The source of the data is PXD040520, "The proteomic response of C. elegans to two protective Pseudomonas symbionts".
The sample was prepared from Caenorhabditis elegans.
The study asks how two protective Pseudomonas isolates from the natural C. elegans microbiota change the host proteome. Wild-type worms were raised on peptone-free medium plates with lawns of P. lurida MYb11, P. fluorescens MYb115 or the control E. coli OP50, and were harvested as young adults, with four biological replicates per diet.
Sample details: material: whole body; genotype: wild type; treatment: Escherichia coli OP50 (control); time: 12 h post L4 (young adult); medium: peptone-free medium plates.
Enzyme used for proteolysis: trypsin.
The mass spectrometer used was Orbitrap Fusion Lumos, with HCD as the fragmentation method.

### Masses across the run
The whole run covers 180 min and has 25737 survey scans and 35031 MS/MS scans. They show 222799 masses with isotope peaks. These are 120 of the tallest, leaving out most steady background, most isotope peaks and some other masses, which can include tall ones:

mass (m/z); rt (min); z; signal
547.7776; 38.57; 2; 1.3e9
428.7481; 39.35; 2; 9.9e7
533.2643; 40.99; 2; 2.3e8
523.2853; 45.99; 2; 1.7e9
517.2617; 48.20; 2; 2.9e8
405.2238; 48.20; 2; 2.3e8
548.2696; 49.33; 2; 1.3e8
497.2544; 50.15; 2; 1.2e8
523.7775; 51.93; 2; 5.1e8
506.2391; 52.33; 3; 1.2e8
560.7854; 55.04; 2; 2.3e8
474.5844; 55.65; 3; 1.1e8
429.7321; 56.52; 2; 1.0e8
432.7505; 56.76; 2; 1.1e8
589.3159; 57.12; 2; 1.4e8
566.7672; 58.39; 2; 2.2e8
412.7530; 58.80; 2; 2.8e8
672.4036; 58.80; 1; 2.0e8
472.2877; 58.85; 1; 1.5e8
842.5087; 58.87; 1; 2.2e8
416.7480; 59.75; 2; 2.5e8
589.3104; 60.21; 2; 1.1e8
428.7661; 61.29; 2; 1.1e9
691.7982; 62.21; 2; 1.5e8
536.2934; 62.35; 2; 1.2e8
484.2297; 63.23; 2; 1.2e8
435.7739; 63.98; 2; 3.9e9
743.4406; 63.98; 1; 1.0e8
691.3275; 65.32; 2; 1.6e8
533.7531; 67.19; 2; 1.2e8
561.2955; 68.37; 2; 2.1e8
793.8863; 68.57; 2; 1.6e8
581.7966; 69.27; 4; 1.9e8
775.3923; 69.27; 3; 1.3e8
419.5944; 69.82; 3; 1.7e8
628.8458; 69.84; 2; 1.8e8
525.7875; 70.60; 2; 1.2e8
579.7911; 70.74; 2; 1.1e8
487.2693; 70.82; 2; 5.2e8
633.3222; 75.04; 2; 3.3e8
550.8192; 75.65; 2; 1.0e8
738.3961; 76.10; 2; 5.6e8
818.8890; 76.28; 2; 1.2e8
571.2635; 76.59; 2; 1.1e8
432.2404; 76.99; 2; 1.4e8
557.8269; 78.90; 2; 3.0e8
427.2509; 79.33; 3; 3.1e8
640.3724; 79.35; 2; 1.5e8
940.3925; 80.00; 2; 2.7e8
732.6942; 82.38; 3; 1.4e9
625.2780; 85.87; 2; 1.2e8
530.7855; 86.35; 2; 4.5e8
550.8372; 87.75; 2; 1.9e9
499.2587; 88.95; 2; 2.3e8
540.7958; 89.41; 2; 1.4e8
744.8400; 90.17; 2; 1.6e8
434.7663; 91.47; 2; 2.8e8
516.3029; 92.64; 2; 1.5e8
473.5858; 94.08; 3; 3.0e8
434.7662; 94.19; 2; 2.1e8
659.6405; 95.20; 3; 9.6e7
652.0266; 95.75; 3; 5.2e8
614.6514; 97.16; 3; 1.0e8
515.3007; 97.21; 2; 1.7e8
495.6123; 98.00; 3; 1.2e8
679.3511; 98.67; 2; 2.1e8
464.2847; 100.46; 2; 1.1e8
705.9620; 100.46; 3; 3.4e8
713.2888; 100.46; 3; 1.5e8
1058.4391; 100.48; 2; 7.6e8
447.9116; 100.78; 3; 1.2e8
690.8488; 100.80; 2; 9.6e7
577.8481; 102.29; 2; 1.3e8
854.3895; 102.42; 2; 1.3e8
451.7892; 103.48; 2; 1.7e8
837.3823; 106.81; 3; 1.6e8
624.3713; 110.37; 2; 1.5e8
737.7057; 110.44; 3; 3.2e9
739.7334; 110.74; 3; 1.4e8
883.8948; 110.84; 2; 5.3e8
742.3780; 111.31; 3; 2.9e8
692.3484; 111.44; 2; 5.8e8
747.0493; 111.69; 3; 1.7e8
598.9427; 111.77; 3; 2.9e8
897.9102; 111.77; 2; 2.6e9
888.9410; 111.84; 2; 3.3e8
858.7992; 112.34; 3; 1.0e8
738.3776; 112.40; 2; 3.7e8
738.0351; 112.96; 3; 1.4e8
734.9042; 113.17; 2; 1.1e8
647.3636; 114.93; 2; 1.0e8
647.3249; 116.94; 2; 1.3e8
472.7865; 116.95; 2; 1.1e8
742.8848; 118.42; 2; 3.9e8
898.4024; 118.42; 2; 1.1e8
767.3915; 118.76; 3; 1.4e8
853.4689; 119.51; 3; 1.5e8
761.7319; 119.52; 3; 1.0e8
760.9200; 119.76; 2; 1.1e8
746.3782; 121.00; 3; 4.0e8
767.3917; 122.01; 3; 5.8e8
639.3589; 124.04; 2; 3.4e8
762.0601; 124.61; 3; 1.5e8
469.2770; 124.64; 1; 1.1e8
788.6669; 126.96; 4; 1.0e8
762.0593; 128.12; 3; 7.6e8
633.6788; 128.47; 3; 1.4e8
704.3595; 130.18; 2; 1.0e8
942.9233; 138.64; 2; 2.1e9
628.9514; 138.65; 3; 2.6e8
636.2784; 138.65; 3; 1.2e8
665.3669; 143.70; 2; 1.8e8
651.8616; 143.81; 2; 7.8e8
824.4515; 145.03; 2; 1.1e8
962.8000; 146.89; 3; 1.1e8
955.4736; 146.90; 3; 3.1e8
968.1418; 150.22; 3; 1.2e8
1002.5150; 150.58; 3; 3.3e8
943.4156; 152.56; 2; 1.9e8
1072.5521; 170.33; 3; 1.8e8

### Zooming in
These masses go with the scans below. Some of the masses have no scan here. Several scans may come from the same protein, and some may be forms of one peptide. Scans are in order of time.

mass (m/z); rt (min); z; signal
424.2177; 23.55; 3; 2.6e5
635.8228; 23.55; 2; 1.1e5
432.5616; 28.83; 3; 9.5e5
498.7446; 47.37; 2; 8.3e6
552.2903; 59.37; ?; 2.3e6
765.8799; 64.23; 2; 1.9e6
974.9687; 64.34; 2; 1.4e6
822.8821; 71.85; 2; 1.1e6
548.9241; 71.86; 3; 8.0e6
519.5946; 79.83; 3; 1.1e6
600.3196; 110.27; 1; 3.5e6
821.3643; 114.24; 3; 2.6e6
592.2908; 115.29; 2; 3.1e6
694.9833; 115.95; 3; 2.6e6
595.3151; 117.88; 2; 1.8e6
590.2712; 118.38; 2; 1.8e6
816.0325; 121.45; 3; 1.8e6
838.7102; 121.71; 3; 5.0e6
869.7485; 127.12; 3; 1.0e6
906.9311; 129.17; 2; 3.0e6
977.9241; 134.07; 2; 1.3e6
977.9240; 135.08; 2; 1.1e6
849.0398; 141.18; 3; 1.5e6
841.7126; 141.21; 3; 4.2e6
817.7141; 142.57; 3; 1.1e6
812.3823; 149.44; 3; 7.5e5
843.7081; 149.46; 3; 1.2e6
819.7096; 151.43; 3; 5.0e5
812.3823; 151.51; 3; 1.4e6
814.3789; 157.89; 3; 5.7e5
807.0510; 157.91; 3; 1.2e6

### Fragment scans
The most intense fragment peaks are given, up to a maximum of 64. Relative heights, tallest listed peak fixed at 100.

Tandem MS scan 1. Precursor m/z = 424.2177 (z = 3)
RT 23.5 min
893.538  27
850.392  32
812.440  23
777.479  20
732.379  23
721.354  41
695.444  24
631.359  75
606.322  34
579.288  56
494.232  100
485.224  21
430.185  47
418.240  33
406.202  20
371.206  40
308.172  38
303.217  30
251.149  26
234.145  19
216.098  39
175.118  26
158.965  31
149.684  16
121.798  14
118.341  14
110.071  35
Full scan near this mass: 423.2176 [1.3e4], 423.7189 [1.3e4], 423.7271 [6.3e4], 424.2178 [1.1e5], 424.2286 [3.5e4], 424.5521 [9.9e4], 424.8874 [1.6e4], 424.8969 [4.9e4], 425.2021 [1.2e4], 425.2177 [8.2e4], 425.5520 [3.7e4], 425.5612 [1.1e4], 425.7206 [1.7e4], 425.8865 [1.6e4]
First choice: LGIHEDSTN(+0.98)RK - 0.95
Protein: Heat shock protein 90 (hsp-90, Q18688)
Fragment ions: y_2 at 303.217, y_3 at 418.240, y_5 at 606.322, y_6 at 721.354, y_7 at 850.392, y_8 2+ at 494.232, y_10 2+ at 579.288, y_4-H2O 2+ at 251.149, y_8-H2O 2+ at 485.224, internal-GIH at 308.172, immonium H at 110.071

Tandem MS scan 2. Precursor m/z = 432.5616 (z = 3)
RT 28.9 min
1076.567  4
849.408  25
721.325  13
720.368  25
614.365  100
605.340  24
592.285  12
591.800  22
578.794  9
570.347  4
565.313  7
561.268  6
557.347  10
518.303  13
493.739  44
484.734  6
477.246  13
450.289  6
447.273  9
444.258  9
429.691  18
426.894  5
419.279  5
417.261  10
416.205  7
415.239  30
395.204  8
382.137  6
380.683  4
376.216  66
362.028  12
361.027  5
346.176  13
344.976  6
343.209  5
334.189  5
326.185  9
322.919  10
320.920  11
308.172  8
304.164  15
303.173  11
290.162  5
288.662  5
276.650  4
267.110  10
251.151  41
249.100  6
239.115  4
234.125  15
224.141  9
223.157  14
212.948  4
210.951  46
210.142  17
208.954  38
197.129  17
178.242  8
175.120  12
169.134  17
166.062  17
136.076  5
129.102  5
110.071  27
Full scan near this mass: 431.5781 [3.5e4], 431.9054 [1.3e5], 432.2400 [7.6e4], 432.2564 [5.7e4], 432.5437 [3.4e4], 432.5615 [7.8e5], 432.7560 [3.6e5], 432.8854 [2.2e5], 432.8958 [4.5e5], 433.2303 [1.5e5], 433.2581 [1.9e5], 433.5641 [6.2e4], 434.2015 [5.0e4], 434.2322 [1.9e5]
First choice: (+26.02)-LGIHEDSTNRK - 0.65
Protein: Heat shock protein 90 (hsp-90, Q18688), if the peptide is right
Fragment ions: y_3 at 417.261, y_4 at 518.303, y_5 at 605.340, y_5 2+ at 303.173, y_6 at 720.368, y_7 at 849.408, y_8 2+ at 493.739, y_10 2+ at 578.794, b_2 at 197.129, b_4 at 447.273, b_4 2+ at 224.141, b_5 2+ at 288.662, b_6 2+ at 346.176, y_1-H2O at 129.102, y_7-H2O 2+ at 416.205, y_8-H2O 2+ at 484.734, b_7-H2O 2+ at 380.683, a_2 at 169.134, a_4 at 419.279, internal-GIH at 308.172, internal-HED at 382.137, immonium H at 110.071

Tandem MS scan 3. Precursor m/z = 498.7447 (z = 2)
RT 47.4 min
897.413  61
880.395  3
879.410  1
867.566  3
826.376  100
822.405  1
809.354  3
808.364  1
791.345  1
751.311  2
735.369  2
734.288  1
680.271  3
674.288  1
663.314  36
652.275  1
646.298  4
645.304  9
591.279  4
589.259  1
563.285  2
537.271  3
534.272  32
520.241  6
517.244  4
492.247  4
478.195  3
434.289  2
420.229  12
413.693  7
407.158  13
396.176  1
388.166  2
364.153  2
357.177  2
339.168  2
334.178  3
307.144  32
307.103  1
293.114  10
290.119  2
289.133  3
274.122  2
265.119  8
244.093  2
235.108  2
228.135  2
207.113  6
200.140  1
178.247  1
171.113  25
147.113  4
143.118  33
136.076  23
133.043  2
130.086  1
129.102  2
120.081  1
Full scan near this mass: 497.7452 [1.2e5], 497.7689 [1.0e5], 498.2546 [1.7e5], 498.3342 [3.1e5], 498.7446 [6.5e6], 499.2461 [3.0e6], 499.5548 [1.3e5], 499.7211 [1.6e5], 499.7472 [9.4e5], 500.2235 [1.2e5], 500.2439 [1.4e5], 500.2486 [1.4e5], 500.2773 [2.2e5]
First choice: VAYENLC(+57.02)K - 0.99
Protein: Heat shock protein 90 (hsp-90, Q18688)
Fragment ions: y_1 at 147.113, y_2 at 307.144, y_3 at 420.229, y_4 at 534.272, y_5 at 663.314, y_6 at 826.376, y_6 2+ at 413.693, y_7 at 897.413, b_2 at 171.113, b_3 at 334.178, y_1-H2O at 129.102, y_1-NH3 at 130.086, y_2-H2O at 289.133, y_2-NH3 at 290.119, y_4-NH3 at 517.244, y_5-H2O at 645.304, y_6-H2O at 808.364, y_6-NH3 at 809.354, y_7-H2O at 879.410, y_7-NH3 at 880.395, a_2 at 143.118, internal-NL-CO at 200.140, internal-AY-CO at 207.113, internal-NL at 228.135, internal-AY at 235.108, internal-EN at 244.093, internal-YE-CO at 265.119, internal-LC(+57.02) at 274.122, internal-YE at 293.114, internal-ENL-H2O at 339.168, internal-ENL at 357.177, internal-AYE at 364.153, internal-NLC(+57.02) at 388.166, internal-YEN at 407.158, internal-AYEN at 478.195, internal-YENL at 520.241, immonium C(cam) at 133.043, immonium Y at 136.076

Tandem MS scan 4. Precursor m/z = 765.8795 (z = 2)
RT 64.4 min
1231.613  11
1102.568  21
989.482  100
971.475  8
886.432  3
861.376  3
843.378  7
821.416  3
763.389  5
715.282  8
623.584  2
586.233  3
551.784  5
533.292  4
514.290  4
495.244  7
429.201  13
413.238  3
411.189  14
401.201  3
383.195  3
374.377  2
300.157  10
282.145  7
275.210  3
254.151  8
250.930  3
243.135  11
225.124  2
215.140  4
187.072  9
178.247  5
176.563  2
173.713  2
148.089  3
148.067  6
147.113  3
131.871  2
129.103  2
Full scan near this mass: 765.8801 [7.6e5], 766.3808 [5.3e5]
First choice: EGLELPETEEEKK - 0.99
Protein: Heat shock protein 90 (hsp-90, Q18688)
Fragment ions: y_1 at 147.113, y_2 at 275.210, y_4 at 533.292, y_6 at 763.389, y_8 at 989.482, y_8 2+ at 495.244, y_9 at 1102.568, y_9 2+ at 551.784, y_10 at 1231.613, b_2 at 187.072, b_3 at 300.157, b_4 at 429.201, y_1-H2O at 129.103, y_8-H2O at 971.475, b_3-H2O at 282.145, b_4-H2O at 411.189, internal-LE-CO at 215.140, internal-LE-H2O at 225.124, internal-LE at 243.135, internal-GLEL at 413.238, internal-PETEEE at 715.282

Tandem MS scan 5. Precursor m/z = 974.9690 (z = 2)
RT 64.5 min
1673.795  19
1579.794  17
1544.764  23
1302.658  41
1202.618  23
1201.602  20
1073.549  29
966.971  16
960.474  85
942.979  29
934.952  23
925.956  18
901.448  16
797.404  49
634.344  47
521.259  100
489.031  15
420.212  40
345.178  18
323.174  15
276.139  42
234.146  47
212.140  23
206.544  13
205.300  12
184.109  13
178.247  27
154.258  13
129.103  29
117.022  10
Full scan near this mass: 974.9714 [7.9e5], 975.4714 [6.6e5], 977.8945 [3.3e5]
First choice: M(+15.99)KENQTQIYYITGESK - 0.99
Protein: Heat shock protein 90 (hsp-90, Q18688)
Fragment ions: y_2 at 234.146, y_4 at 420.212, y_5 at 521.259, y_6 at 634.344, y_7 at 797.404, y_8 at 960.474, y_9 at 1073.549, y_10 at 1201.602, y_11 at 1302.658, y_13 at 1544.764, y_14 at 1673.795, y_15 2+ at 901.448, b_2 at 276.139, y_1-H2O at 129.103, y_3-H2O at 345.178, b_2-CH4SO at 212.140, precursor-CH4SO 2+ at 942.979

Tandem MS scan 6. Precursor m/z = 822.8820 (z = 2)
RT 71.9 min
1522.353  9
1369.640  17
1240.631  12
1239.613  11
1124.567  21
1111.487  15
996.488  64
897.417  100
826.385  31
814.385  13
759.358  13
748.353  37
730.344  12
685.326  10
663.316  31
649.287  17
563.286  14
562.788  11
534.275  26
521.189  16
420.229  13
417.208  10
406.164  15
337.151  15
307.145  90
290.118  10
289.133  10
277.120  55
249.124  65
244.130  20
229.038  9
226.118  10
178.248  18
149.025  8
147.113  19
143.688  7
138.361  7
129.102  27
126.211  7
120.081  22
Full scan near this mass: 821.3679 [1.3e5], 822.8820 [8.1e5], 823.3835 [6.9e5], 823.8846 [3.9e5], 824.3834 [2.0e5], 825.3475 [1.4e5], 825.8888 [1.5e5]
Relative to scan 3, the neutral mass is about 648.27 Da heavier. The peaks in common include that scan's y_1, y_2, y_3, y_4, y_5, y_6 and y_7.
First choice: FEEDKVAYENLC(+57.02)K - 0.99
Protein: Heat shock protein 90 (hsp-90, Q18688)
Fragment ions: y_1 at 147.113, y_2 at 307.145, y_3 at 420.229, y_4 at 534.275, y_5 at 663.316, y_6 at 826.385, y_7 at 897.417, y_8 at 996.488, y_9 at 1124.567, y_9 2+ at 562.788, y_10 at 1239.613, b_2 at 277.120, b_3 at 406.164, b_4 at 521.189, b_5 at 649.287, b_6 at 748.353, b_9 at 1111.487, y_1-H2O at 129.102, y_2-H2O at 289.133, y_2-NH3 at 290.118, b_6-H2O at 730.344, a_2 at 249.124, precursor-NH3 2+ at 814.385, internal-DK at 244.130, immonium F at 120.081, y_9 2+ isotope at 563.286

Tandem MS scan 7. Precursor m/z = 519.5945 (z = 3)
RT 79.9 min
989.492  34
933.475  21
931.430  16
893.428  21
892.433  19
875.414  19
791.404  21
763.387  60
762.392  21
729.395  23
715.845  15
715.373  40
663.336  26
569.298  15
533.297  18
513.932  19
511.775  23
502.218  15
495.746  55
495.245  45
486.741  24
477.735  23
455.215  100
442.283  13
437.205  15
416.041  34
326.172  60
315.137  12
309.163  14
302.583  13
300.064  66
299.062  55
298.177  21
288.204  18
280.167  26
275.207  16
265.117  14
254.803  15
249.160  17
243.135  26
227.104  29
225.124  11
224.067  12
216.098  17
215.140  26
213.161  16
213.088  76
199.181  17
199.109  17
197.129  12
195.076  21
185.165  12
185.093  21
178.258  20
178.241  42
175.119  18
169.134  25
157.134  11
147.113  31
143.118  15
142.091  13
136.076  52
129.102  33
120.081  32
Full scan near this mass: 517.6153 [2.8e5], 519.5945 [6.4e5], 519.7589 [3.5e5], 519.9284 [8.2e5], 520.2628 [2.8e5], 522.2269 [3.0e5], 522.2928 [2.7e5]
Relative to scan 4, this peptide measures about 26.02 Da heavier. The peaks in common include that scan's y_1, y_2, y_4, y_6, y_8 and y_8 2+. Moved by the same mass: scan 4's b_2 to 213.088, b_3 to 326.172, b_4 to 455.215.
First choice: (+26.02)-EGLELPETEEEKK - 0.90
Protein: Heat shock protein 90 (hsp-90, Q18688)
Fragment ions: y_1 at 147.113, y_2 at 275.207, y_4 at 533.297, y_6 at 763.387, y_7 at 892.433, y_8 at 989.492, y_8 2+ at 495.245, b_2 at 213.088, b_3 at 326.172, b_4 at 455.215, y_1-H2O at 129.102, y_7-NH3 at 875.414, b_2-H2O at 195.076, b_4-H2O at 437.205, a_2 at 185.093, a_3 at 298.177, y_8 2+ isotope at 495.746, y_7 isotope at 893.428

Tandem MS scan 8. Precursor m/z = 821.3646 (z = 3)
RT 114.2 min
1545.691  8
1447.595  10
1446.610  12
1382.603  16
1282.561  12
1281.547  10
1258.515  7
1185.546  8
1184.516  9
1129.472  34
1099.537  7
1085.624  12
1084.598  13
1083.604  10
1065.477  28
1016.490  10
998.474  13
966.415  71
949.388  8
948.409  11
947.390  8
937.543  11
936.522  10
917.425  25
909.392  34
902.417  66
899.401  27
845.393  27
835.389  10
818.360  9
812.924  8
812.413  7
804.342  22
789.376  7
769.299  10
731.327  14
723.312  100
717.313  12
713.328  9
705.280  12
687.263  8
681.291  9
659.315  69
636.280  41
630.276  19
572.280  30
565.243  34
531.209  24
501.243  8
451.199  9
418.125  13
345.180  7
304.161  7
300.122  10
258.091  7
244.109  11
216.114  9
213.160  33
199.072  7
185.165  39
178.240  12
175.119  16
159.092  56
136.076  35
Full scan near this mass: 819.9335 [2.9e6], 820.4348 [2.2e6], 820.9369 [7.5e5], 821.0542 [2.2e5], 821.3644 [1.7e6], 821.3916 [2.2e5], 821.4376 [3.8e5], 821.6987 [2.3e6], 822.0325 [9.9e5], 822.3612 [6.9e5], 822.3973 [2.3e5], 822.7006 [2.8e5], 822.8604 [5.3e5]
First choice: LVSSPC(+57.02)C(+57.02)IVTSEYGWSANM(+15.99)ER - 0.99
Protein: Heat shock protein 90 (hsp-90, Q18688)
Fragment ions: y_1 at 175.119, y_2 at 304.161, y_3 at 451.199, y_4 at 565.243, y_5 at 636.280, y_6 at 723.312, y_7 at 909.392, y_8 at 966.415, y_9 at 1129.472, y_10 at 1258.515, y_12 at 1446.610, y_13 at 1545.691, b_2 at 213.160, b_7 at 804.342, b_8 at 917.425, b_9 at 1016.490, y_4-CH4SO at 501.243, y_5-CH4SO at 572.280, y_6-CH4SO at 659.315, y_7-CH4SO at 845.393, y_8-CH4SO at 902.417, y_8-H2O at 948.409, y_8-NH3 at 949.388, y_9-CH4SO at 1065.477, y_11-CH4SO at 1281.547, y_12-CH4SO at 1382.603, b_8-H2O at 899.401, b_9-H2O at 998.474, b_10-H2O at 1099.537, a_2 at 185.165, internal-GW-CO at 216.114, internal-GW at 244.109, internal-PC(+57.02) at 258.091, internal-PC(+57.02)C(+57.02) at 418.125, internal-PC(+57.02)C(+57.02)I at 531.209, internal-PC(+57.02)C(+57.02)IV at 630.276, internal-PC(+57.02)C(+57.02)IVT at 731.327, immonium Y at 136.076, immonium W at 159.092, y_11-CH4SO isotope at 1282.561

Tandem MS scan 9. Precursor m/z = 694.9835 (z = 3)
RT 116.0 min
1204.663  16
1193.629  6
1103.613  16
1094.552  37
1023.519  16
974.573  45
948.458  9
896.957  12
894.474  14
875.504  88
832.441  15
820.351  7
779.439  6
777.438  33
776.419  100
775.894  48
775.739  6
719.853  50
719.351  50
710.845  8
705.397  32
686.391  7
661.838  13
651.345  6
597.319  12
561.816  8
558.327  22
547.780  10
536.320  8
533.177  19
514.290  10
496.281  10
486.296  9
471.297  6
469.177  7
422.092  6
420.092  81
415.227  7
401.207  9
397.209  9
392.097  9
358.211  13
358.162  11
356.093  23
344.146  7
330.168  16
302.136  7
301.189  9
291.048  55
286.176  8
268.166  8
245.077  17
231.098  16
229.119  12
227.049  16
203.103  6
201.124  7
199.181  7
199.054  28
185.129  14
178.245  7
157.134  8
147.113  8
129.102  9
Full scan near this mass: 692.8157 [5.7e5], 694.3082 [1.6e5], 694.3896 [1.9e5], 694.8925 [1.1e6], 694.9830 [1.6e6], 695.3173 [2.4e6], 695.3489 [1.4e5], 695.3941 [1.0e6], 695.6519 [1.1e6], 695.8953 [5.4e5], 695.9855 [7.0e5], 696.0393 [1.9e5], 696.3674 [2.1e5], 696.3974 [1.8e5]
First choice: C(+39.99)M(+15.99)ELIDEVAEDKDNFKK - 0.90
Protein: Heat shock protein 90 (hsp-90, Q18688)
Fragment ions: y_1 at 147.113, y_4 at 536.320, y_5 at 651.345, y_6 at 779.439, y_7 at 894.474, y_8 at 1023.519, y_9 at 1094.552, y_9 2+ at 547.780, y_10 at 1193.629, y_10 2+ at 597.319, y_11 2+ at 661.838, y_12 2+ at 719.351, y_13 2+ at 775.894, y_14 2+ at 832.441, y_15 2+ at 896.957, b_2 at 291.048, b_3 at 420.092, b_4 at 533.177, y_1-H2O at 129.102, y_12-NH3 2+ at 710.845, b_2-CH4SO at 227.049, b_3-CH4SO at 356.093, b_4-CH4SO at 469.177, a_3 at 392.097, internal-DEV at 344.146, internal-IDE at 358.162, y_12 2+ isotope at 719.853

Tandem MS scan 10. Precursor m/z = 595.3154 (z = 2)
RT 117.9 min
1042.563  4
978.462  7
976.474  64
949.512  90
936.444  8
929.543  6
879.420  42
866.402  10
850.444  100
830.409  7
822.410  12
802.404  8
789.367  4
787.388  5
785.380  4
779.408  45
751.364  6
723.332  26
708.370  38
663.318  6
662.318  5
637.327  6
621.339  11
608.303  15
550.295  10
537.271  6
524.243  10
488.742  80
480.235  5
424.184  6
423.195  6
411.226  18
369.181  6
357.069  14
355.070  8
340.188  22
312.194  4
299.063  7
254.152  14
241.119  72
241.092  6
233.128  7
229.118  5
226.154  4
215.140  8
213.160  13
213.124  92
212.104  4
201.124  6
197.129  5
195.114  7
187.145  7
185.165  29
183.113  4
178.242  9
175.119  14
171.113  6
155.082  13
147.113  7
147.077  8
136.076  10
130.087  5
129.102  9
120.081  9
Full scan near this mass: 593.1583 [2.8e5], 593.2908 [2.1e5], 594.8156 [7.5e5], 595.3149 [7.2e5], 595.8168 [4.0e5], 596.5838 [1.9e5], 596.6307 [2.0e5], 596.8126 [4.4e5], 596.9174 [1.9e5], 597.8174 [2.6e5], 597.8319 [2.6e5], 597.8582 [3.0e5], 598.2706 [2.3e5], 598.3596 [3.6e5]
First choice: (+26.02)-DVVAASAFVER - 0.80
Protein: Heat shock protein 90 (hsp-90, Q18688), if the peptide is right
Fragment ions: y_1 at 175.119, y_4 at 550.295, y_5 at 621.339, y_6 at 708.370, y_7 at 779.408, y_8 at 850.444, y_9 at 949.512, b_2 at 241.119, b_3 at 340.188, b_4 at 411.226, a_2 at 213.124, a_3 at 312.194, internal-VA at 171.113, internal-VE-CO at 201.124, internal-VE at 229.118, immonium F at 120.081

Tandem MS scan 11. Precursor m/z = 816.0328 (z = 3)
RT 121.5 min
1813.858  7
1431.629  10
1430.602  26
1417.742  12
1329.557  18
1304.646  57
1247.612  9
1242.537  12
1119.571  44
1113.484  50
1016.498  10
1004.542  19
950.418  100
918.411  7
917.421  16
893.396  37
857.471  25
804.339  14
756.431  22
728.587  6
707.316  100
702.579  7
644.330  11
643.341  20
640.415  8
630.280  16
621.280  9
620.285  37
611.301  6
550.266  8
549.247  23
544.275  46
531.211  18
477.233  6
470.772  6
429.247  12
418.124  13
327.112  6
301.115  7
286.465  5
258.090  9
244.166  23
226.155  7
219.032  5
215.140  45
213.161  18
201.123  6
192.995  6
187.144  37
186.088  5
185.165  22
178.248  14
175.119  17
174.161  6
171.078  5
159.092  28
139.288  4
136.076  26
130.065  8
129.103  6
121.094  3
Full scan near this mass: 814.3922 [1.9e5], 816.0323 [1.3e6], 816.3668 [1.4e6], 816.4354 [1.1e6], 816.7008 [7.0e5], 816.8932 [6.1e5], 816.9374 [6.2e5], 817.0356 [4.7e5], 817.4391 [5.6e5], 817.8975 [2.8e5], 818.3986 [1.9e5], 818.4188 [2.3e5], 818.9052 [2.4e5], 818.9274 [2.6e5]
Compared with scan 8, the neutral mass is about 16.00 Da lighter. Recurring here: that scan's b_2, b_7, b_8, b_9 and y_1. Shifted by that mass: that scan's y_4 to 549.247, y_5 to 620.285, y_6 to 707.316, y_7 to 893.396, y_8 to 950.418.
First choice: LVSSPC(+57.02)C(+57.02)IVTSEYGWSANMER - 0.99
Protein: Heat shock protein 90 (hsp-90, Q18688)
Fragment ions: y_1 at 175.119, y_4 at 549.247, y_5 at 620.285, y_6 at 707.316, y_7 at 893.396, y_8 at 950.418, y_9 at 1113.484, y_11 at 1329.557, y_12 at 1430.602, b_2 at 213.161, b_7 at 804.339, b_8 at 917.421, b_9 at 1016.498, a_2 at 185.165, internal-AN at 186.088, internal-VT at 201.123, internal-PC(+57.02) at 258.090, internal-PC(+57.02)C(+57.02) at 418.124, internal-PC(+57.02)C(+57.02)IV at 630.280, immonium Y at 136.076, immonium W at 159.092

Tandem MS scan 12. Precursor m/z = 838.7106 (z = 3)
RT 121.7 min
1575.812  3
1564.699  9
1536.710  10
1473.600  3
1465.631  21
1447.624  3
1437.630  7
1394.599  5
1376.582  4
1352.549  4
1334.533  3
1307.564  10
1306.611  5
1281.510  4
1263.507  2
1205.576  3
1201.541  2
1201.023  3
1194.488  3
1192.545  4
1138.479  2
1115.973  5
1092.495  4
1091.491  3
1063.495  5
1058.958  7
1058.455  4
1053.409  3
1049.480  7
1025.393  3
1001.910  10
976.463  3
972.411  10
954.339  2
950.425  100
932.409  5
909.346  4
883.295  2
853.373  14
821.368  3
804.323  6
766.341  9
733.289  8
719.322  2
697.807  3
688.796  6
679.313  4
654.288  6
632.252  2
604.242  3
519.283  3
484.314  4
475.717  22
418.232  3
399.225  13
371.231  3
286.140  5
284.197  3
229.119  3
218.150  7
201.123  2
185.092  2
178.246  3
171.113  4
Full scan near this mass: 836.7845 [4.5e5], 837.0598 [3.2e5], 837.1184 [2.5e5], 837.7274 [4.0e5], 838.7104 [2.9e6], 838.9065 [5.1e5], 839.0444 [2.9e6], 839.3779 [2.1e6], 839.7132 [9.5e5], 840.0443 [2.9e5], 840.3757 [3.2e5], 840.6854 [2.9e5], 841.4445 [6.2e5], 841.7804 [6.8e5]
First choice: LGLDIGDDEIEDSAVPSSC(+57.02)TAEAK with a sodium ion in place of a proton (+21.982 Da) (unlocalised) - 0.90
Protein: Heat shock protein 90 (hsp-90, Q18688)
Fragment ions: y_2 at 218.150, y_4 at 418.232, y_5 at 519.283, y_6 at 679.313, y_7 at 766.341, y_8 at 853.373, y_9 2+ at 475.717, y_19 2+ at 1001.910, y_20 2+ at 1058.455, y_21 2+ at 1115.973, y_23 2+ at 1201.023, b_2 at 171.113, b_3 at 284.197, b_4 at 399.225, b_8 at 821.368, b_10 at 1063.495, b_11 at 1192.545, b_12 at 1307.564, b_13 at 1394.599, b_14 at 1465.631, b_15 at 1564.699, y_2-NH3 at 201.123, b_9-H2O at 932.409, b_13-H2O at 1376.582, b_14-H2O at 1447.624, a_4 at 371.231, a_14 at 1437.630, a_15 at 1536.710, internal-PS at 185.092, internal-LD at 229.119, internal-GLD at 286.140, internal-PSSC(+57.02)TA at 604.242, y_20 2+ isotope at 1058.958

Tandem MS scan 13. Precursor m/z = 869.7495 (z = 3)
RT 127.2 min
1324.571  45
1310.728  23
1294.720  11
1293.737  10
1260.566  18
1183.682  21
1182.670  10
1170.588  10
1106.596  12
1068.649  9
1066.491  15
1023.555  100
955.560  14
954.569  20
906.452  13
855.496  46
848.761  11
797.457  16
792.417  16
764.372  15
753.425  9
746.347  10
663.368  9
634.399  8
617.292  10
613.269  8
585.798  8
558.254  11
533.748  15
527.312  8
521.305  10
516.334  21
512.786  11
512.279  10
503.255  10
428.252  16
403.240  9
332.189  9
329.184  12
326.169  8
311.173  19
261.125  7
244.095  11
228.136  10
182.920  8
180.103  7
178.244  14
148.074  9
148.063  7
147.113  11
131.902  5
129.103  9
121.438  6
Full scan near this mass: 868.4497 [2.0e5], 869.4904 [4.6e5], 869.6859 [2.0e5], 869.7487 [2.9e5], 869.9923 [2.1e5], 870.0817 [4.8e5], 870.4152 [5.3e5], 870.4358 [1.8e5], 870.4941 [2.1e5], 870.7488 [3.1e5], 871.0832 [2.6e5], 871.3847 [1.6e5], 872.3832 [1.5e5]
First choice: RVFIM(+15.99)ENC(+57.02)EELM(+15.99)PEYLNFIK - 0.99
Protein: Heat shock protein 90 (hsp-90, Q18688)
Fragment ions: y_1 at 147.113, y_4 at 521.305, y_5 at 634.399, y_6 at 797.457, y_8 at 1023.555, y_8 2+ at 512.279, y_9 at 1170.588, y_9 2+ at 585.798, b_3 at 403.240, b_4 at 516.334, b_5 at 663.368, b_5 2+ at 332.189, b_6 at 792.417, b_7 at 906.452, b_8 at 1066.491, b_8 2+ at 533.748, b_10 at 1324.571, y_1-H2O at 129.103, y_9-CH4SO at 1106.596, b_10-CH4SO at 1260.566, internal-LN at 228.136, internal-EN at 244.095, internal-IM(+15.99) at 261.125, internal-PEYL at 503.255, internal-PEYLN at 617.292
Likely also present: ISQVQDIVPALELANK (2+, m/z 869.49): b_3 at 329.184, b_4 at 428.252, y_8 at 855.496, y_9 at 954.569, y_11 at 1182.670, y_12 at 1310.728

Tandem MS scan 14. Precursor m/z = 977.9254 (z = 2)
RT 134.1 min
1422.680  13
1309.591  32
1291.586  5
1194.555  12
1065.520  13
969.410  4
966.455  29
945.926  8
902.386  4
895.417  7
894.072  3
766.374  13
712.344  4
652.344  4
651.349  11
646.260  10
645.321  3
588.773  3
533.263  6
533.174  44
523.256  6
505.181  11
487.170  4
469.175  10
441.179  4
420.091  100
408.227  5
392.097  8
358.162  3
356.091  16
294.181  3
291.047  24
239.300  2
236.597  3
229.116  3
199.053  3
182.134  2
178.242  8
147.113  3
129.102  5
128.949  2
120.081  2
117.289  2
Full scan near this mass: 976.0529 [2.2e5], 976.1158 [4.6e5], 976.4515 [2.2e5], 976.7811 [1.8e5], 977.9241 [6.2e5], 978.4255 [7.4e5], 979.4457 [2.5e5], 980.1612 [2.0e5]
Against scan 9, the neutral mass is about 128.09 Da lighter. Shared peaks include scan 9's b_2, b_3, b_4 and y_1. Moved by the same mass: scan 9's y_4 to 408.227 (y_3 here), y_5 to 523.256 (y_4 here), y_6 to 651.349 (y_5 here), y_7 to 766.374 (y_6 here), y_8 to 895.417 (y_7 here).
First choice: C(+39.99)M(+15.99)ELIDEVAEDKDNFK - 0.90
Protein: Heat shock protein 90 (hsp-90, Q18688)
Fragment ions: y_1 at 147.113, y_2 at 294.181, y_3 at 408.227, y_4 at 523.256, y_5 at 651.349, y_6 at 766.374, y_7 at 895.417, y_8 at 966.455, y_9 at 1065.520, y_9 2+ at 533.263, y_10 at 1194.555, y_11 at 1309.591, y_12 at 1422.680, b_2 at 291.047, b_3 at 420.091, b_4 at 533.174, b_5 at 646.260, y_1-H2O at 129.102, y_10-H2O 2+ at 588.773, y_11-H2O at 1291.586, b_3-CH4SO at 356.091, b_4-CH4SO at 469.175, a_3 at 392.097, a_4 at 505.181, precursor-CH4SO 2+ at 945.926, precursor-NH3 2+ at 969.410, internal-IDE at 358.162, immonium F at 120.081

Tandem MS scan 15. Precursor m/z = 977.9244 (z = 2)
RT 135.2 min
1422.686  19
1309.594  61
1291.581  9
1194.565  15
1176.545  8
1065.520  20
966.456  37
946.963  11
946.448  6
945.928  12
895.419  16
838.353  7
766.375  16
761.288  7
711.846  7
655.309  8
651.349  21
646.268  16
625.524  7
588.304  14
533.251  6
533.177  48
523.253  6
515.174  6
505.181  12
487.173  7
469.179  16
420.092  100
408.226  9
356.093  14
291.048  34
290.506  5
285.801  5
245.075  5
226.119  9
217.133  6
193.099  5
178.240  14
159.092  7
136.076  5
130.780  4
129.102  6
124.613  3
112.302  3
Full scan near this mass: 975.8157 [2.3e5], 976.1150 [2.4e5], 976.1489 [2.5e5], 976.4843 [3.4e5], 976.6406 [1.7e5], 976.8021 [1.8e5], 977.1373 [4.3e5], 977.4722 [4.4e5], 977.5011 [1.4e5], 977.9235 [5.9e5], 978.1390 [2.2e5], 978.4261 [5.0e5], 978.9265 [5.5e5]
The same precursor as scan 14. Recurring here: that scan's y_5, y_6, y_7, y_8, y_9, y_10, y_11 and y_12.
First choice: C(+39.99)M(+15.99)ELIDEVAEDKDNFK - 0.90
Protein: Heat shock protein 90 (hsp-90, Q18688)
Fragment ions: y_3 at 408.226, y_4 at 523.253, y_5 at 651.349, y_6 at 766.375, y_7 at 895.419, y_8 at 966.456, y_9 at 1065.520, y_10 at 1194.565, y_11 at 1309.594, y_12 at 1422.686, y_12 2+ at 711.846, b_2 at 291.048, b_3 at 420.092, b_4 at 533.177, b_6 at 761.288, y_1-H2O at 129.102, y_11-H2O at 1291.581, b_3-CH4SO at 356.093, b_4-CH4SO at 469.179, a_4 at 505.181, precursor-CH4SO 2+ at 945.928

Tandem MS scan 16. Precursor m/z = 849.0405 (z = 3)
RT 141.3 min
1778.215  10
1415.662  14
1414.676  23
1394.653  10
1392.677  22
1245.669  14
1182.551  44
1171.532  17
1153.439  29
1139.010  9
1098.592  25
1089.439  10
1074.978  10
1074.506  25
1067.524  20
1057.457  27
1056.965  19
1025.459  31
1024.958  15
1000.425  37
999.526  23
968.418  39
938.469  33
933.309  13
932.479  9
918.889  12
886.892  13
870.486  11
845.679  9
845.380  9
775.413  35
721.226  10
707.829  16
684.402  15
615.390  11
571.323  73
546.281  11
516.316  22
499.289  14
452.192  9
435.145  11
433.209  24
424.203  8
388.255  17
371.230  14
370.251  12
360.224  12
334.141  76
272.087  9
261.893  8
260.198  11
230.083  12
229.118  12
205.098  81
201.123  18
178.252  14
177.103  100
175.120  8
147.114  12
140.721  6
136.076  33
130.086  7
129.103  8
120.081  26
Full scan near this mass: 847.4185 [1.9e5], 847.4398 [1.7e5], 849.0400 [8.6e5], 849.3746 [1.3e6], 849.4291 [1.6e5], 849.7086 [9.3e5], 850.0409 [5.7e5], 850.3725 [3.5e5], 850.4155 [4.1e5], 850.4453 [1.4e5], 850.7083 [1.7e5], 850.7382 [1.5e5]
First choice: GFEVLYM(+15.99)C(+57.02)DPIDEYC(+57.02)VQQLK, carrying a sodium ion in place of a proton (+21.982 Da) at an undetermined site - 0.90
Protein: Heat shock protein 90 (hsp-90, Q18688)
Fragment ions: y_1 at 147.114, y_2 at 260.198, y_3 at 388.255, y_4 at 516.316, y_5 at 615.390, y_6 at 775.413, y_7 at 938.469, y_8 at 1067.524, y_9 at 1182.551, y_11 at 1392.677, y_13 2+ at 845.380, y_14 2+ at 918.889, y_15 2+ at 1000.425, y_16 2+ at 1056.965, b_2 at 205.098, b_3 at 334.141, b_4 at 433.209, b_9 at 1153.439, y_1-H2O at 129.103, y_1-NH3 at 130.086, y_3-NH3 at 371.230, y_4-NH3 at 499.289, y_14-CH4SO 2+ at 886.892, y_15-CH4SO 2+ at 968.418, y_16-CH4SO 2+ at 1024.958, b_9-CH4SO at 1089.439, a_2 at 177.103, internal-EV-CO at 201.123, internal-EV at 229.118, immonium F at 120.081, immonium Y at 136.076, y_16-CH4SO 2+ isotope at 1025.459, y_16 2+ isotope at 1057.457

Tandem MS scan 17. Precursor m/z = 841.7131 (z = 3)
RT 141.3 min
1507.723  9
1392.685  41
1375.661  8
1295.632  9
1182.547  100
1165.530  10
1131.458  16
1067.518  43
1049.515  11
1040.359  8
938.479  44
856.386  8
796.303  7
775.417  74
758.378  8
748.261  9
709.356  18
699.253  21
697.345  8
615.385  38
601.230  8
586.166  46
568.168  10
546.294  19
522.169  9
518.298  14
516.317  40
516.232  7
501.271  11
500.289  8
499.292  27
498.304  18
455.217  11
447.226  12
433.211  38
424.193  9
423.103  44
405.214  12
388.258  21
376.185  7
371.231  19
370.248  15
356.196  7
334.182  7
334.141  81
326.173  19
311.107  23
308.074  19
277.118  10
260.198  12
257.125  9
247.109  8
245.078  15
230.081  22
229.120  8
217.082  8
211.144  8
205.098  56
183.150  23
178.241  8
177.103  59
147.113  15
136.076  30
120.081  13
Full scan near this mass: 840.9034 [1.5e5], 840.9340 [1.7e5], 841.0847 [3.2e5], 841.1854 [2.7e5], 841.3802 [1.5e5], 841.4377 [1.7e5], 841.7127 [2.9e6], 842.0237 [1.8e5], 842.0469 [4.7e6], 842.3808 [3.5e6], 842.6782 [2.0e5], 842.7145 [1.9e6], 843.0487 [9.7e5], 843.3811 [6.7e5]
Compared with scan 16, this peptide measures about 21.98 Da lighter. The peaks in common include that scan's y_3, y_4, y_5, y_6, y_7, y_8, y_9 and y_11. Shifted by that mass: scan 16's b_9 to 1131.458.
First choice: GFEVLYM(+15.99)C(+57.02)DPIDEYC(+57.02)VQQLK - 0.99
Protein: Heat shock protein 90 (hsp-90, Q18688)
Fragment ions: y_1 at 147.113, y_2 at 260.198, y_3 at 388.258, y_4 at 516.317, y_5 at 615.385, y_6 at 775.417, y_7 at 938.479, y_8 at 1067.518, y_9 at 1182.547, y_10 at 1295.632, y_11 at 1392.685, y_12 at 1507.723, b_2 at 205.098, b_3 at 334.141, b_4 at 433.211, b_5 at 546.294, b_6 at 709.356, b_7 at 856.386, b_9 at 1131.458, y_3-H2O at 370.248, y_3-NH3 at 371.231, y_4-H2O at 498.304, y_4-NH3 at 499.292, y_8-H2O at 1049.515, y_9-NH3 at 1165.530, y_11-NH3 at 1375.661, a_2 at 177.103, a_4 at 405.214, a_5 at 518.298, internal-PI-CO at 183.150, internal-PI at 211.144, internal-DE-CO at 217.082, internal-EV at 229.120, internal-DE at 245.078, internal-QQ at 257.125, internal-FE at 277.118, internal-M(+15.99)C(+57.02) at 308.074, internal-YM(+15.99) at 311.107, internal-DPI at 326.173, internal-VQQ at 356.196, internal-FEV at 376.185, internal-M(+15.99)C(+57.02)D at 423.103, internal-LYM(+15.99) at 424.193, internal-PIDE at 455.217, internal-YM(+15.99)C(+57.02)D at 586.166, immonium F at 120.081, immonium Y at 136.076

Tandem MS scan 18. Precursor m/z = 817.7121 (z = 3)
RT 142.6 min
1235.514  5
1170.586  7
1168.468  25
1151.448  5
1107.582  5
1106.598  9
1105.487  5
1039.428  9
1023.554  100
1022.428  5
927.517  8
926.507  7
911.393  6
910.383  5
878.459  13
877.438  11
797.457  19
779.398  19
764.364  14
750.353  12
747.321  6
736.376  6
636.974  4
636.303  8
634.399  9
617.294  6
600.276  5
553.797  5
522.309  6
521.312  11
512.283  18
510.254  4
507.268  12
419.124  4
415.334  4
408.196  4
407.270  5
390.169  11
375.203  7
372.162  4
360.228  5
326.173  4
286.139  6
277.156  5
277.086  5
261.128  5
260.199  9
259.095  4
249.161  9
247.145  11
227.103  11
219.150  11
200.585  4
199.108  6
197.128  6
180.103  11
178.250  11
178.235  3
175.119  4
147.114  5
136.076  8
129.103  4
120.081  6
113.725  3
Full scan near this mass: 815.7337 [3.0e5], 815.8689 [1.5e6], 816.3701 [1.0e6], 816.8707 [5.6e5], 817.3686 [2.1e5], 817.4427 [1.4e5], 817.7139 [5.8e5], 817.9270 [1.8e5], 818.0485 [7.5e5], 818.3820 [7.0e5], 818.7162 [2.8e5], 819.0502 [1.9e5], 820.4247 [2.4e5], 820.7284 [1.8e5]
Compared with scan 13, this peptide measures about 156.11 Da lighter. Shared peaks include that scan's y_1, y_4, y_5, y_6, y_8, y_8 2+ and y_9. Moved by the same mass: scan 13's b_4 to 360.228 (b_3 here), b_5 to 507.268 (b_4 here), b_6 to 636.303 (b_5 here), b_7 to 750.353 (b_6 here), b_8 to 910.383 (b_7 here).
First choice: VFIM(+15.99)ENC(+57.02)EELM(+15.99)PEYLNFIK - 0.99
Protein: Heat shock protein 90 (hsp-90, Q18688)
Fragment ions: y_1 at 147.114, y_2 at 260.199, y_3 at 407.270, y_4 at 521.312, y_5 at 634.399, y_6 at 797.457, y_7 at 926.507, y_8 at 1023.554, y_8 2+ at 512.283, y_9 at 1170.586, b_2 at 247.145, b_3 at 360.228, b_4 at 507.268, b_5 at 636.303, b_6 at 750.353, b_7 at 910.383, b_8 at 1039.428, b_9 at 1168.468, y_1-H2O at 129.103, y_9-CH4SO at 1106.598, b_9-NH3 at 1151.448, a_2 at 219.150, internal-PE-CO at 199.108, internal-PE at 227.103, internal-YL-CO at 249.161, internal-EE at 259.095, internal-IM(+15.99) at 261.128, internal-M(+15.99)E at 277.086, internal-YL at 277.156, internal-IM(+15.99)E-H2O at 372.162, internal-LNF at 375.203, internal-IM(+15.99)E at 390.169, internal-FIM(+15.99) at 408.196, internal-C(+57.02)EE at 419.124, internal-PEYLN at 617.294, internal-PEYLNF at 764.364, immonium F at 120.081, immonium Y at 136.076, b_7 isotope at 911.393, y_7 isotope at 927.517

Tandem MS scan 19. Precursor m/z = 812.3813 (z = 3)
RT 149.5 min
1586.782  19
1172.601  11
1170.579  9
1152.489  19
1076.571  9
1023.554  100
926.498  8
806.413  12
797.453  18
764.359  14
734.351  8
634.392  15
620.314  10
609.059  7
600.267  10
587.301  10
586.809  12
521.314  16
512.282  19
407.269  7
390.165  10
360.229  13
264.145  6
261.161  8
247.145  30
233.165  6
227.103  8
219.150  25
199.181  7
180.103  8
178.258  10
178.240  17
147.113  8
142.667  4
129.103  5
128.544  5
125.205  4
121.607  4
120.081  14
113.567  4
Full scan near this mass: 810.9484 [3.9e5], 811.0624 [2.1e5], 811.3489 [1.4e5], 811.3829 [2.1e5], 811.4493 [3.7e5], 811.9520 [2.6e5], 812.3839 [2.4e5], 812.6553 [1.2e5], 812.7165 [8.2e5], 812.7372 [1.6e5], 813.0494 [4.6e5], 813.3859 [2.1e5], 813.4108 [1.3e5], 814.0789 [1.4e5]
Against scan 18, the neutral mass is about 15.99 Da lighter. Shared peaks include that scan's y_3, y_4, y_5, y_6, y_7, y_8, y_8 2+ and y_9. Shifted by that mass: that scan's b_5 to 620.314, b_6 to 734.351, b_9 to 1152.489.
First choice: VFIMENC(+57.02)EELM(+15.99)PEYLNFIK - 0.99
Protein: Heat shock protein 90 (hsp-90, Q18688)
Fragment ions: y_1 at 147.113, y_3 at 407.269, y_4 at 521.314, y_4 2+ at 261.161, y_5 at 634.392, y_6 at 797.453, y_7 at 926.498, y_8 at 1023.554, y_8 2+ at 512.282, y_9 at 1170.579, b_2 at 247.145, b_3 at 360.229, b_5 at 620.314, b_6 at 734.351, b_9 at 1152.489, y_1-H2O at 129.103, a_2 at 219.150, internal-PE at 227.103, internal-PEY at 390.165, internal-PEYLNF at 764.359, immonium F at 120.081

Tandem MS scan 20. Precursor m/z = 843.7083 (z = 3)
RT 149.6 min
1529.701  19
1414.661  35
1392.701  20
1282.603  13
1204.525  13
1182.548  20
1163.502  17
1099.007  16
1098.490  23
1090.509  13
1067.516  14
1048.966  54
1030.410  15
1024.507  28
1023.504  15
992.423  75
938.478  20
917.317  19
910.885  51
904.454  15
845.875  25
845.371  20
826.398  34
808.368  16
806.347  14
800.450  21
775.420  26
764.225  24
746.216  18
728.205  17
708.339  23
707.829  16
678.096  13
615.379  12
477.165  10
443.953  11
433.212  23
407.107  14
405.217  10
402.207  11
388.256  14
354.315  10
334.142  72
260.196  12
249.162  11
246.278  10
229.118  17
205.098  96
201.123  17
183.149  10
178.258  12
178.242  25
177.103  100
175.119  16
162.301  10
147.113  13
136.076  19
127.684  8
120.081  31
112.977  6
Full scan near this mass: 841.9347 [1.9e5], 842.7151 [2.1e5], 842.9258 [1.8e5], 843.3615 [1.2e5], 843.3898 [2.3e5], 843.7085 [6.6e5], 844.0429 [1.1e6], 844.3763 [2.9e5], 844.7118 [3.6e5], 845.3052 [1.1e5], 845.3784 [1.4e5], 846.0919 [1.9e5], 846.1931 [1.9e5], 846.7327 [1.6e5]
Compared with scan 16, this peptide measures about 16.00 Da lighter. Shared peaks include that scan's y_1, y_2, y_3, y_5, y_6, y_7, y_8 and y_13 2+. Moved by the same mass, divided by the ion's charge: that scan's y_14 2+ to 910.885, y_15 2+ to 992.423, y_16 2+ to 1048.966.
First choice: GFEVLYMC(+57.02)DPIDEYC(+57.02)VQQLK plus a sodium ion in place of a proton (+21.982 Da), site not determined - 0.90
Protein: Heat shock protein 90 (hsp-90, Q18688)
Fragment ions: y_1 at 147.113, y_2 at 260.196, y_3 at 388.256, y_5 at 615.379, y_6 at 775.420, y_7 at 938.478, y_8 at 1067.516, y_9 at 1204.525, y_11 at 1414.661, y_11 2+ at 707.829, y_12 at 1529.701, y_13 2+ at 845.371, y_14 2+ at 910.885, y_15 2+ at 992.423, y_16 2+ at 1048.966, y_17 2+ at 1098.490, b_2 at 205.098, b_3 at 334.142, b_4 at 433.212, a_2 at 177.103, internal-EV-CO at 201.123, internal-EV at 229.118, internal-MC(+57.02)D at 407.107, immonium F at 120.081, immonium Y at 136.076, y_13 2+ isotope at 845.875

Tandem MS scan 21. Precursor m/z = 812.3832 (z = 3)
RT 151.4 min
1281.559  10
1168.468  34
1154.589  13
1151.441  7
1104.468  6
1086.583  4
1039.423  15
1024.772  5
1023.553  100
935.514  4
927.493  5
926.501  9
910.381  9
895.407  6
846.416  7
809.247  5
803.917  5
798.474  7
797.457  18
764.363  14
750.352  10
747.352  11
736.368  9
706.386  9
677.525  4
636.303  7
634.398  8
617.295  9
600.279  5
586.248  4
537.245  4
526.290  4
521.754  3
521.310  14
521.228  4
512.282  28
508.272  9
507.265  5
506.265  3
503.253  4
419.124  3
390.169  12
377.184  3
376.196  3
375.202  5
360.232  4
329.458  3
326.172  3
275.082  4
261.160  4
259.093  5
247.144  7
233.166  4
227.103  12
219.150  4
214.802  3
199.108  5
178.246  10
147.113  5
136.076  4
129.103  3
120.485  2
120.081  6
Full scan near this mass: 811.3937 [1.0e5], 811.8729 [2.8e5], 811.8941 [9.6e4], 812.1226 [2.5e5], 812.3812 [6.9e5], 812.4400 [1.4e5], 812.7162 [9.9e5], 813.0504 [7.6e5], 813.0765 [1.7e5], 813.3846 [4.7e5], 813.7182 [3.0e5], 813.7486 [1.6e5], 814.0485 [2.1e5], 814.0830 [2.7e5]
Same precursor as scan 19, but 2 min later. A modification may sit on another residue here, which would move the fragments between the two sites. The peaks in common include scan 19's y_1, y_4, y_4 2+, y_5, y_6, y_7, y_8 and y_8 2+.
First choice: VFIM(+15.99)ENC(+57.02)EELMPEYLNFIK - 0.99
Protein: Heat shock protein 90 (hsp-90, Q18688)
Fragment ions: y_1 at 147.113, y_4 at 521.310, y_4 2+ at 261.160, y_5 at 634.398, y_6 at 797.457, y_7 at 926.501, y_8 at 1023.553, y_8 2+ at 512.282, y_9 at 1154.589, b_2 at 247.144, b_3 at 360.232, b_4 at 507.265, b_5 at 636.303, b_6 at 750.352, b_7 at 910.381, b_8 at 1039.423, b_9 at 1168.468, b_10 at 1281.559, y_1-H2O at 129.103, b_9-CH4SO at 1104.468, b_9-NH3 at 1151.441, a_2 at 219.150, internal-PE-CO at 199.108, internal-PE at 227.103, internal-EE at 259.093, internal-NC(+57.02) at 275.082, internal-LNF at 375.202, internal-IM(+15.99)E at 390.169, internal-C(+57.02)EE at 419.124, internal-PEYL at 503.253, internal-PEYLN at 617.295, internal-PEYLNF at 764.363, immonium F at 120.081, immonium Y at 136.076

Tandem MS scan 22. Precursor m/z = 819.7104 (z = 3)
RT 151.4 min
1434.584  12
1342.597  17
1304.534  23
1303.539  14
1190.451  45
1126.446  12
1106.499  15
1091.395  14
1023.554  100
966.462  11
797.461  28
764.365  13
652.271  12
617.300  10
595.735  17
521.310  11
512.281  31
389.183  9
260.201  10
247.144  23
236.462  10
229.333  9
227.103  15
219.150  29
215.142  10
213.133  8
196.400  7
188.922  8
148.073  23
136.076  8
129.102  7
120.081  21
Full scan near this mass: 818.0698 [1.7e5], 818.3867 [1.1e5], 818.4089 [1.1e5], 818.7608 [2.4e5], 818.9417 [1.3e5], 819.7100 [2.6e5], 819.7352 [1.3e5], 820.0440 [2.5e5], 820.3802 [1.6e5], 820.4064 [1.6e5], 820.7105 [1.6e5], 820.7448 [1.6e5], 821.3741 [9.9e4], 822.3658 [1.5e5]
First choice: VFIM(+15.99)ENC(+57.02)EELMPEYLNFIK and a sodium ion in place of a proton (+21.982 Da), position not fixed by the fragments - 0.40
Protein: Heat shock protein 90 (hsp-90, Q18688), if the peptide is right
Fragment ions: y_2 at 260.201, y_4 at 521.310, y_6 at 797.461, y_8 at 1023.554, y_8 2+ at 512.281, b_2 at 247.144, b_9 at 1190.451, b_10 at 1303.539, b_11 at 1434.584, y_1-H2O at 129.102, b_9-CH4SO at 1126.446, a_2 at 219.150, internal-PE at 227.103, internal-PEYLNF at 764.365, immonium F at 120.081, immonium Y at 136.076

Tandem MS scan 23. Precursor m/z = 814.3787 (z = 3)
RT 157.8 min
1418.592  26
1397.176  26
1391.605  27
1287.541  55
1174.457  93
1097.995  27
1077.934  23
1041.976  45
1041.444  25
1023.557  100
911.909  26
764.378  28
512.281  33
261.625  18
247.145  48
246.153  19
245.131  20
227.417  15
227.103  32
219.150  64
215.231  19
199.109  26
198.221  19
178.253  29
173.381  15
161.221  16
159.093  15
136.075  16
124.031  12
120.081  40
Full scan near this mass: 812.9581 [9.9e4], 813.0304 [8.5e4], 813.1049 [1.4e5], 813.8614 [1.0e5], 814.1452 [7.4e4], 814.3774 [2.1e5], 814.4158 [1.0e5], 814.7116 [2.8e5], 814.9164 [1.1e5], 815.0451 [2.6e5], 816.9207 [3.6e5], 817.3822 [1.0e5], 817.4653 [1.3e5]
First choice: VFIMENC(+57.02)EELMPEYLNFIK + a sodium ion in place of a proton (+21.982 Da) (site open) - 0.40
Protein: Heat shock protein 90 (hsp-90, Q18688), if the peptide is right
Fragment ions: y_8 at 1023.557, y_8 2+ at 512.281, y_17 2+ at 1097.995, b_2 at 247.145, b_9 at 1174.457, b_10 at 1287.541, b_11 at 1418.592, a_2 at 219.150, internal-PE-CO at 199.109, internal-PE at 227.103, internal-IM at 245.131, immonium F at 120.081, immonium Y at 136.075

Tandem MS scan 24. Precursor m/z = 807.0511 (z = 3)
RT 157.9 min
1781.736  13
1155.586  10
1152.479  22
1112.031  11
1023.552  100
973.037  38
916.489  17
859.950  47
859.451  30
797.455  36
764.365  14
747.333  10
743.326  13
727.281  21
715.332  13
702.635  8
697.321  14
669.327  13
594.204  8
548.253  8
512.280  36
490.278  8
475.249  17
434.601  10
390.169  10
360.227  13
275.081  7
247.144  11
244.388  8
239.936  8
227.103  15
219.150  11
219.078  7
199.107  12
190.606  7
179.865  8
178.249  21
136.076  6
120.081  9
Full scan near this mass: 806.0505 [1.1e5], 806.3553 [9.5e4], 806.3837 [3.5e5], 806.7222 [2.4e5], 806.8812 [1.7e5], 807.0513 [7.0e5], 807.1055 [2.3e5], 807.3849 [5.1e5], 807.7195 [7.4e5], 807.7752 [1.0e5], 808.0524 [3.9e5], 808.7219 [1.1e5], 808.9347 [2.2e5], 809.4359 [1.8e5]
Compared with scan 19, the neutral mass is about 15.99 Da lighter. Recurring here: scan 19's b_2, b_3, b_9, y_6, y_8 and y_8 2+.
First choice: VFIMENC(+57.02)EELMPEYLNFIK - 0.90
Protein: Heat shock protein 90 (hsp-90, Q18688)
Fragment ions: y_6 at 797.455, y_8 at 1023.552, y_8 2+ at 512.280, b_2 at 247.144, b_3 at 360.227, b_9 at 1152.479, a_2 at 219.150, internal-PEY at 390.169, internal-PEYLNF at 764.365, immonium F at 120.081, immonium Y at 136.076

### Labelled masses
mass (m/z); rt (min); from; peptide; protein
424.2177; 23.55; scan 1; LGIHEDSTN(+0.98)RK; hsp-90
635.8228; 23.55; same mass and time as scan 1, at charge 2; LGIHEDSTN(+0.98)RK; hsp-90
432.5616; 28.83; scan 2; (+26.02)-LGIHEDSTNRK (uncertain); hsp-90, if the peptide is right
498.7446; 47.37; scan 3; VAYENLC(+57.02)K; hsp-90
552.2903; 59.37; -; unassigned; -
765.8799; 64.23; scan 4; EGLELPETEEEKK; hsp-90
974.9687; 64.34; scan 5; M(+15.99)KENQTQIYYITGESK; hsp-90
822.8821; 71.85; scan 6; FEEDKVAYENLC(+57.02)K; hsp-90
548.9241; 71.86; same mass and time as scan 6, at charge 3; FEEDKVAYENLC(+57.02)K; hsp-90
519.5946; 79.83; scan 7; (+26.02)-EGLELPETEEEKK; hsp-90
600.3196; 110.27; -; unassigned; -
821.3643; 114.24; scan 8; LVSSPC(+57.02)C(+57.02)IVTSEYGWSANM(+15.99)ER; hsp-90
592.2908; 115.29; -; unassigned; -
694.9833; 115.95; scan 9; C(+39.99)M(+15.99)ELIDEVAEDKDNFKK; hsp-90
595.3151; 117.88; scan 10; (+26.02)-DVVAASAFVER (uncertain); hsp-90, if the peptide is right
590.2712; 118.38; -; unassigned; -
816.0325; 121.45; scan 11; LVSSPC(+57.02)C(+57.02)IVTSEYGWSANMER; hsp-90
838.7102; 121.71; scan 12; LGLDIGDDEIEDSAVPSSC(+57.02)TAEAK with a sodium ion in place of a proton (+21.982 Da) (unlocalised); hsp-90
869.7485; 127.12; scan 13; RVFIM(+15.99)ENC(+57.02)EELM(+15.99)PEYLNFIK; hsp-90
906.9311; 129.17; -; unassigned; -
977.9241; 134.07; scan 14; C(+39.99)M(+15.99)ELIDEVAEDKDNFK; hsp-90
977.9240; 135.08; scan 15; C(+39.99)M(+15.99)ELIDEVAEDKDNFK; hsp-90
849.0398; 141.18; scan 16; GFEVLYM(+15.99)C(+57.02)DPIDEYC(+57.02)VQQLK with a sodium ion in place of a proton (+21.982 Da) (unlocalised); hsp-90
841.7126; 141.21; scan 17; GFEVLYM(+15.99)C(+57.02)DPIDEYC(+57.02)VQQLK; hsp-90
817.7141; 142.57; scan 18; VFIM(+15.99)ENC(+57.02)EELM(+15.99)PEYLNFIK; hsp-90
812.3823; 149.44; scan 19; VFIMENC(+57.02)EELM(+15.99)PEYLNFIK; hsp-90
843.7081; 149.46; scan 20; GFEVLYMC(+57.02)DPIDEYC(+57.02)VQQLK plus a sodium ion in place of a proton (+21.982 Da), site not determined; hsp-90
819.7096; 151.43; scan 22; VFIM(+15.99)ENC(+57.02)EELMPEYLNFIK, carrying a sodium ion in place of a proton (+21.982 Da) at an undetermined site (only a guess); hsp-90, if the peptide is right
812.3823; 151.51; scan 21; VFIM(+15.99)ENC(+57.02)EELMPEYLNFIK; hsp-90
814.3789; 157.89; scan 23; VFIMENC(+57.02)EELMPEYLNFIK and a sodium ion in place of a proton (+21.982 Da), position not fixed by the fragments (only a guess); hsp-90, if the peptide is right
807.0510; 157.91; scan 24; VFIMENC(+57.02)EELMPEYLNFIK; hsp-90

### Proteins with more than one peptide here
- Scans 1, 3, 4, 5, 6, 7, 8, 9, 11, 12, 13, 14, 15, 16, 17, 18, 19, 20, 21 and 24: 12 peptides of Heat shock protein 90 (hsp-90, Q18688). These scans cover residues 338-357, 391-407, 418-428, 454-469, 485-504, 517-529, 531-543, 562-582 and 664-687 of its 702 residues. Scans 2, 10, 22 and 23 may belong here too.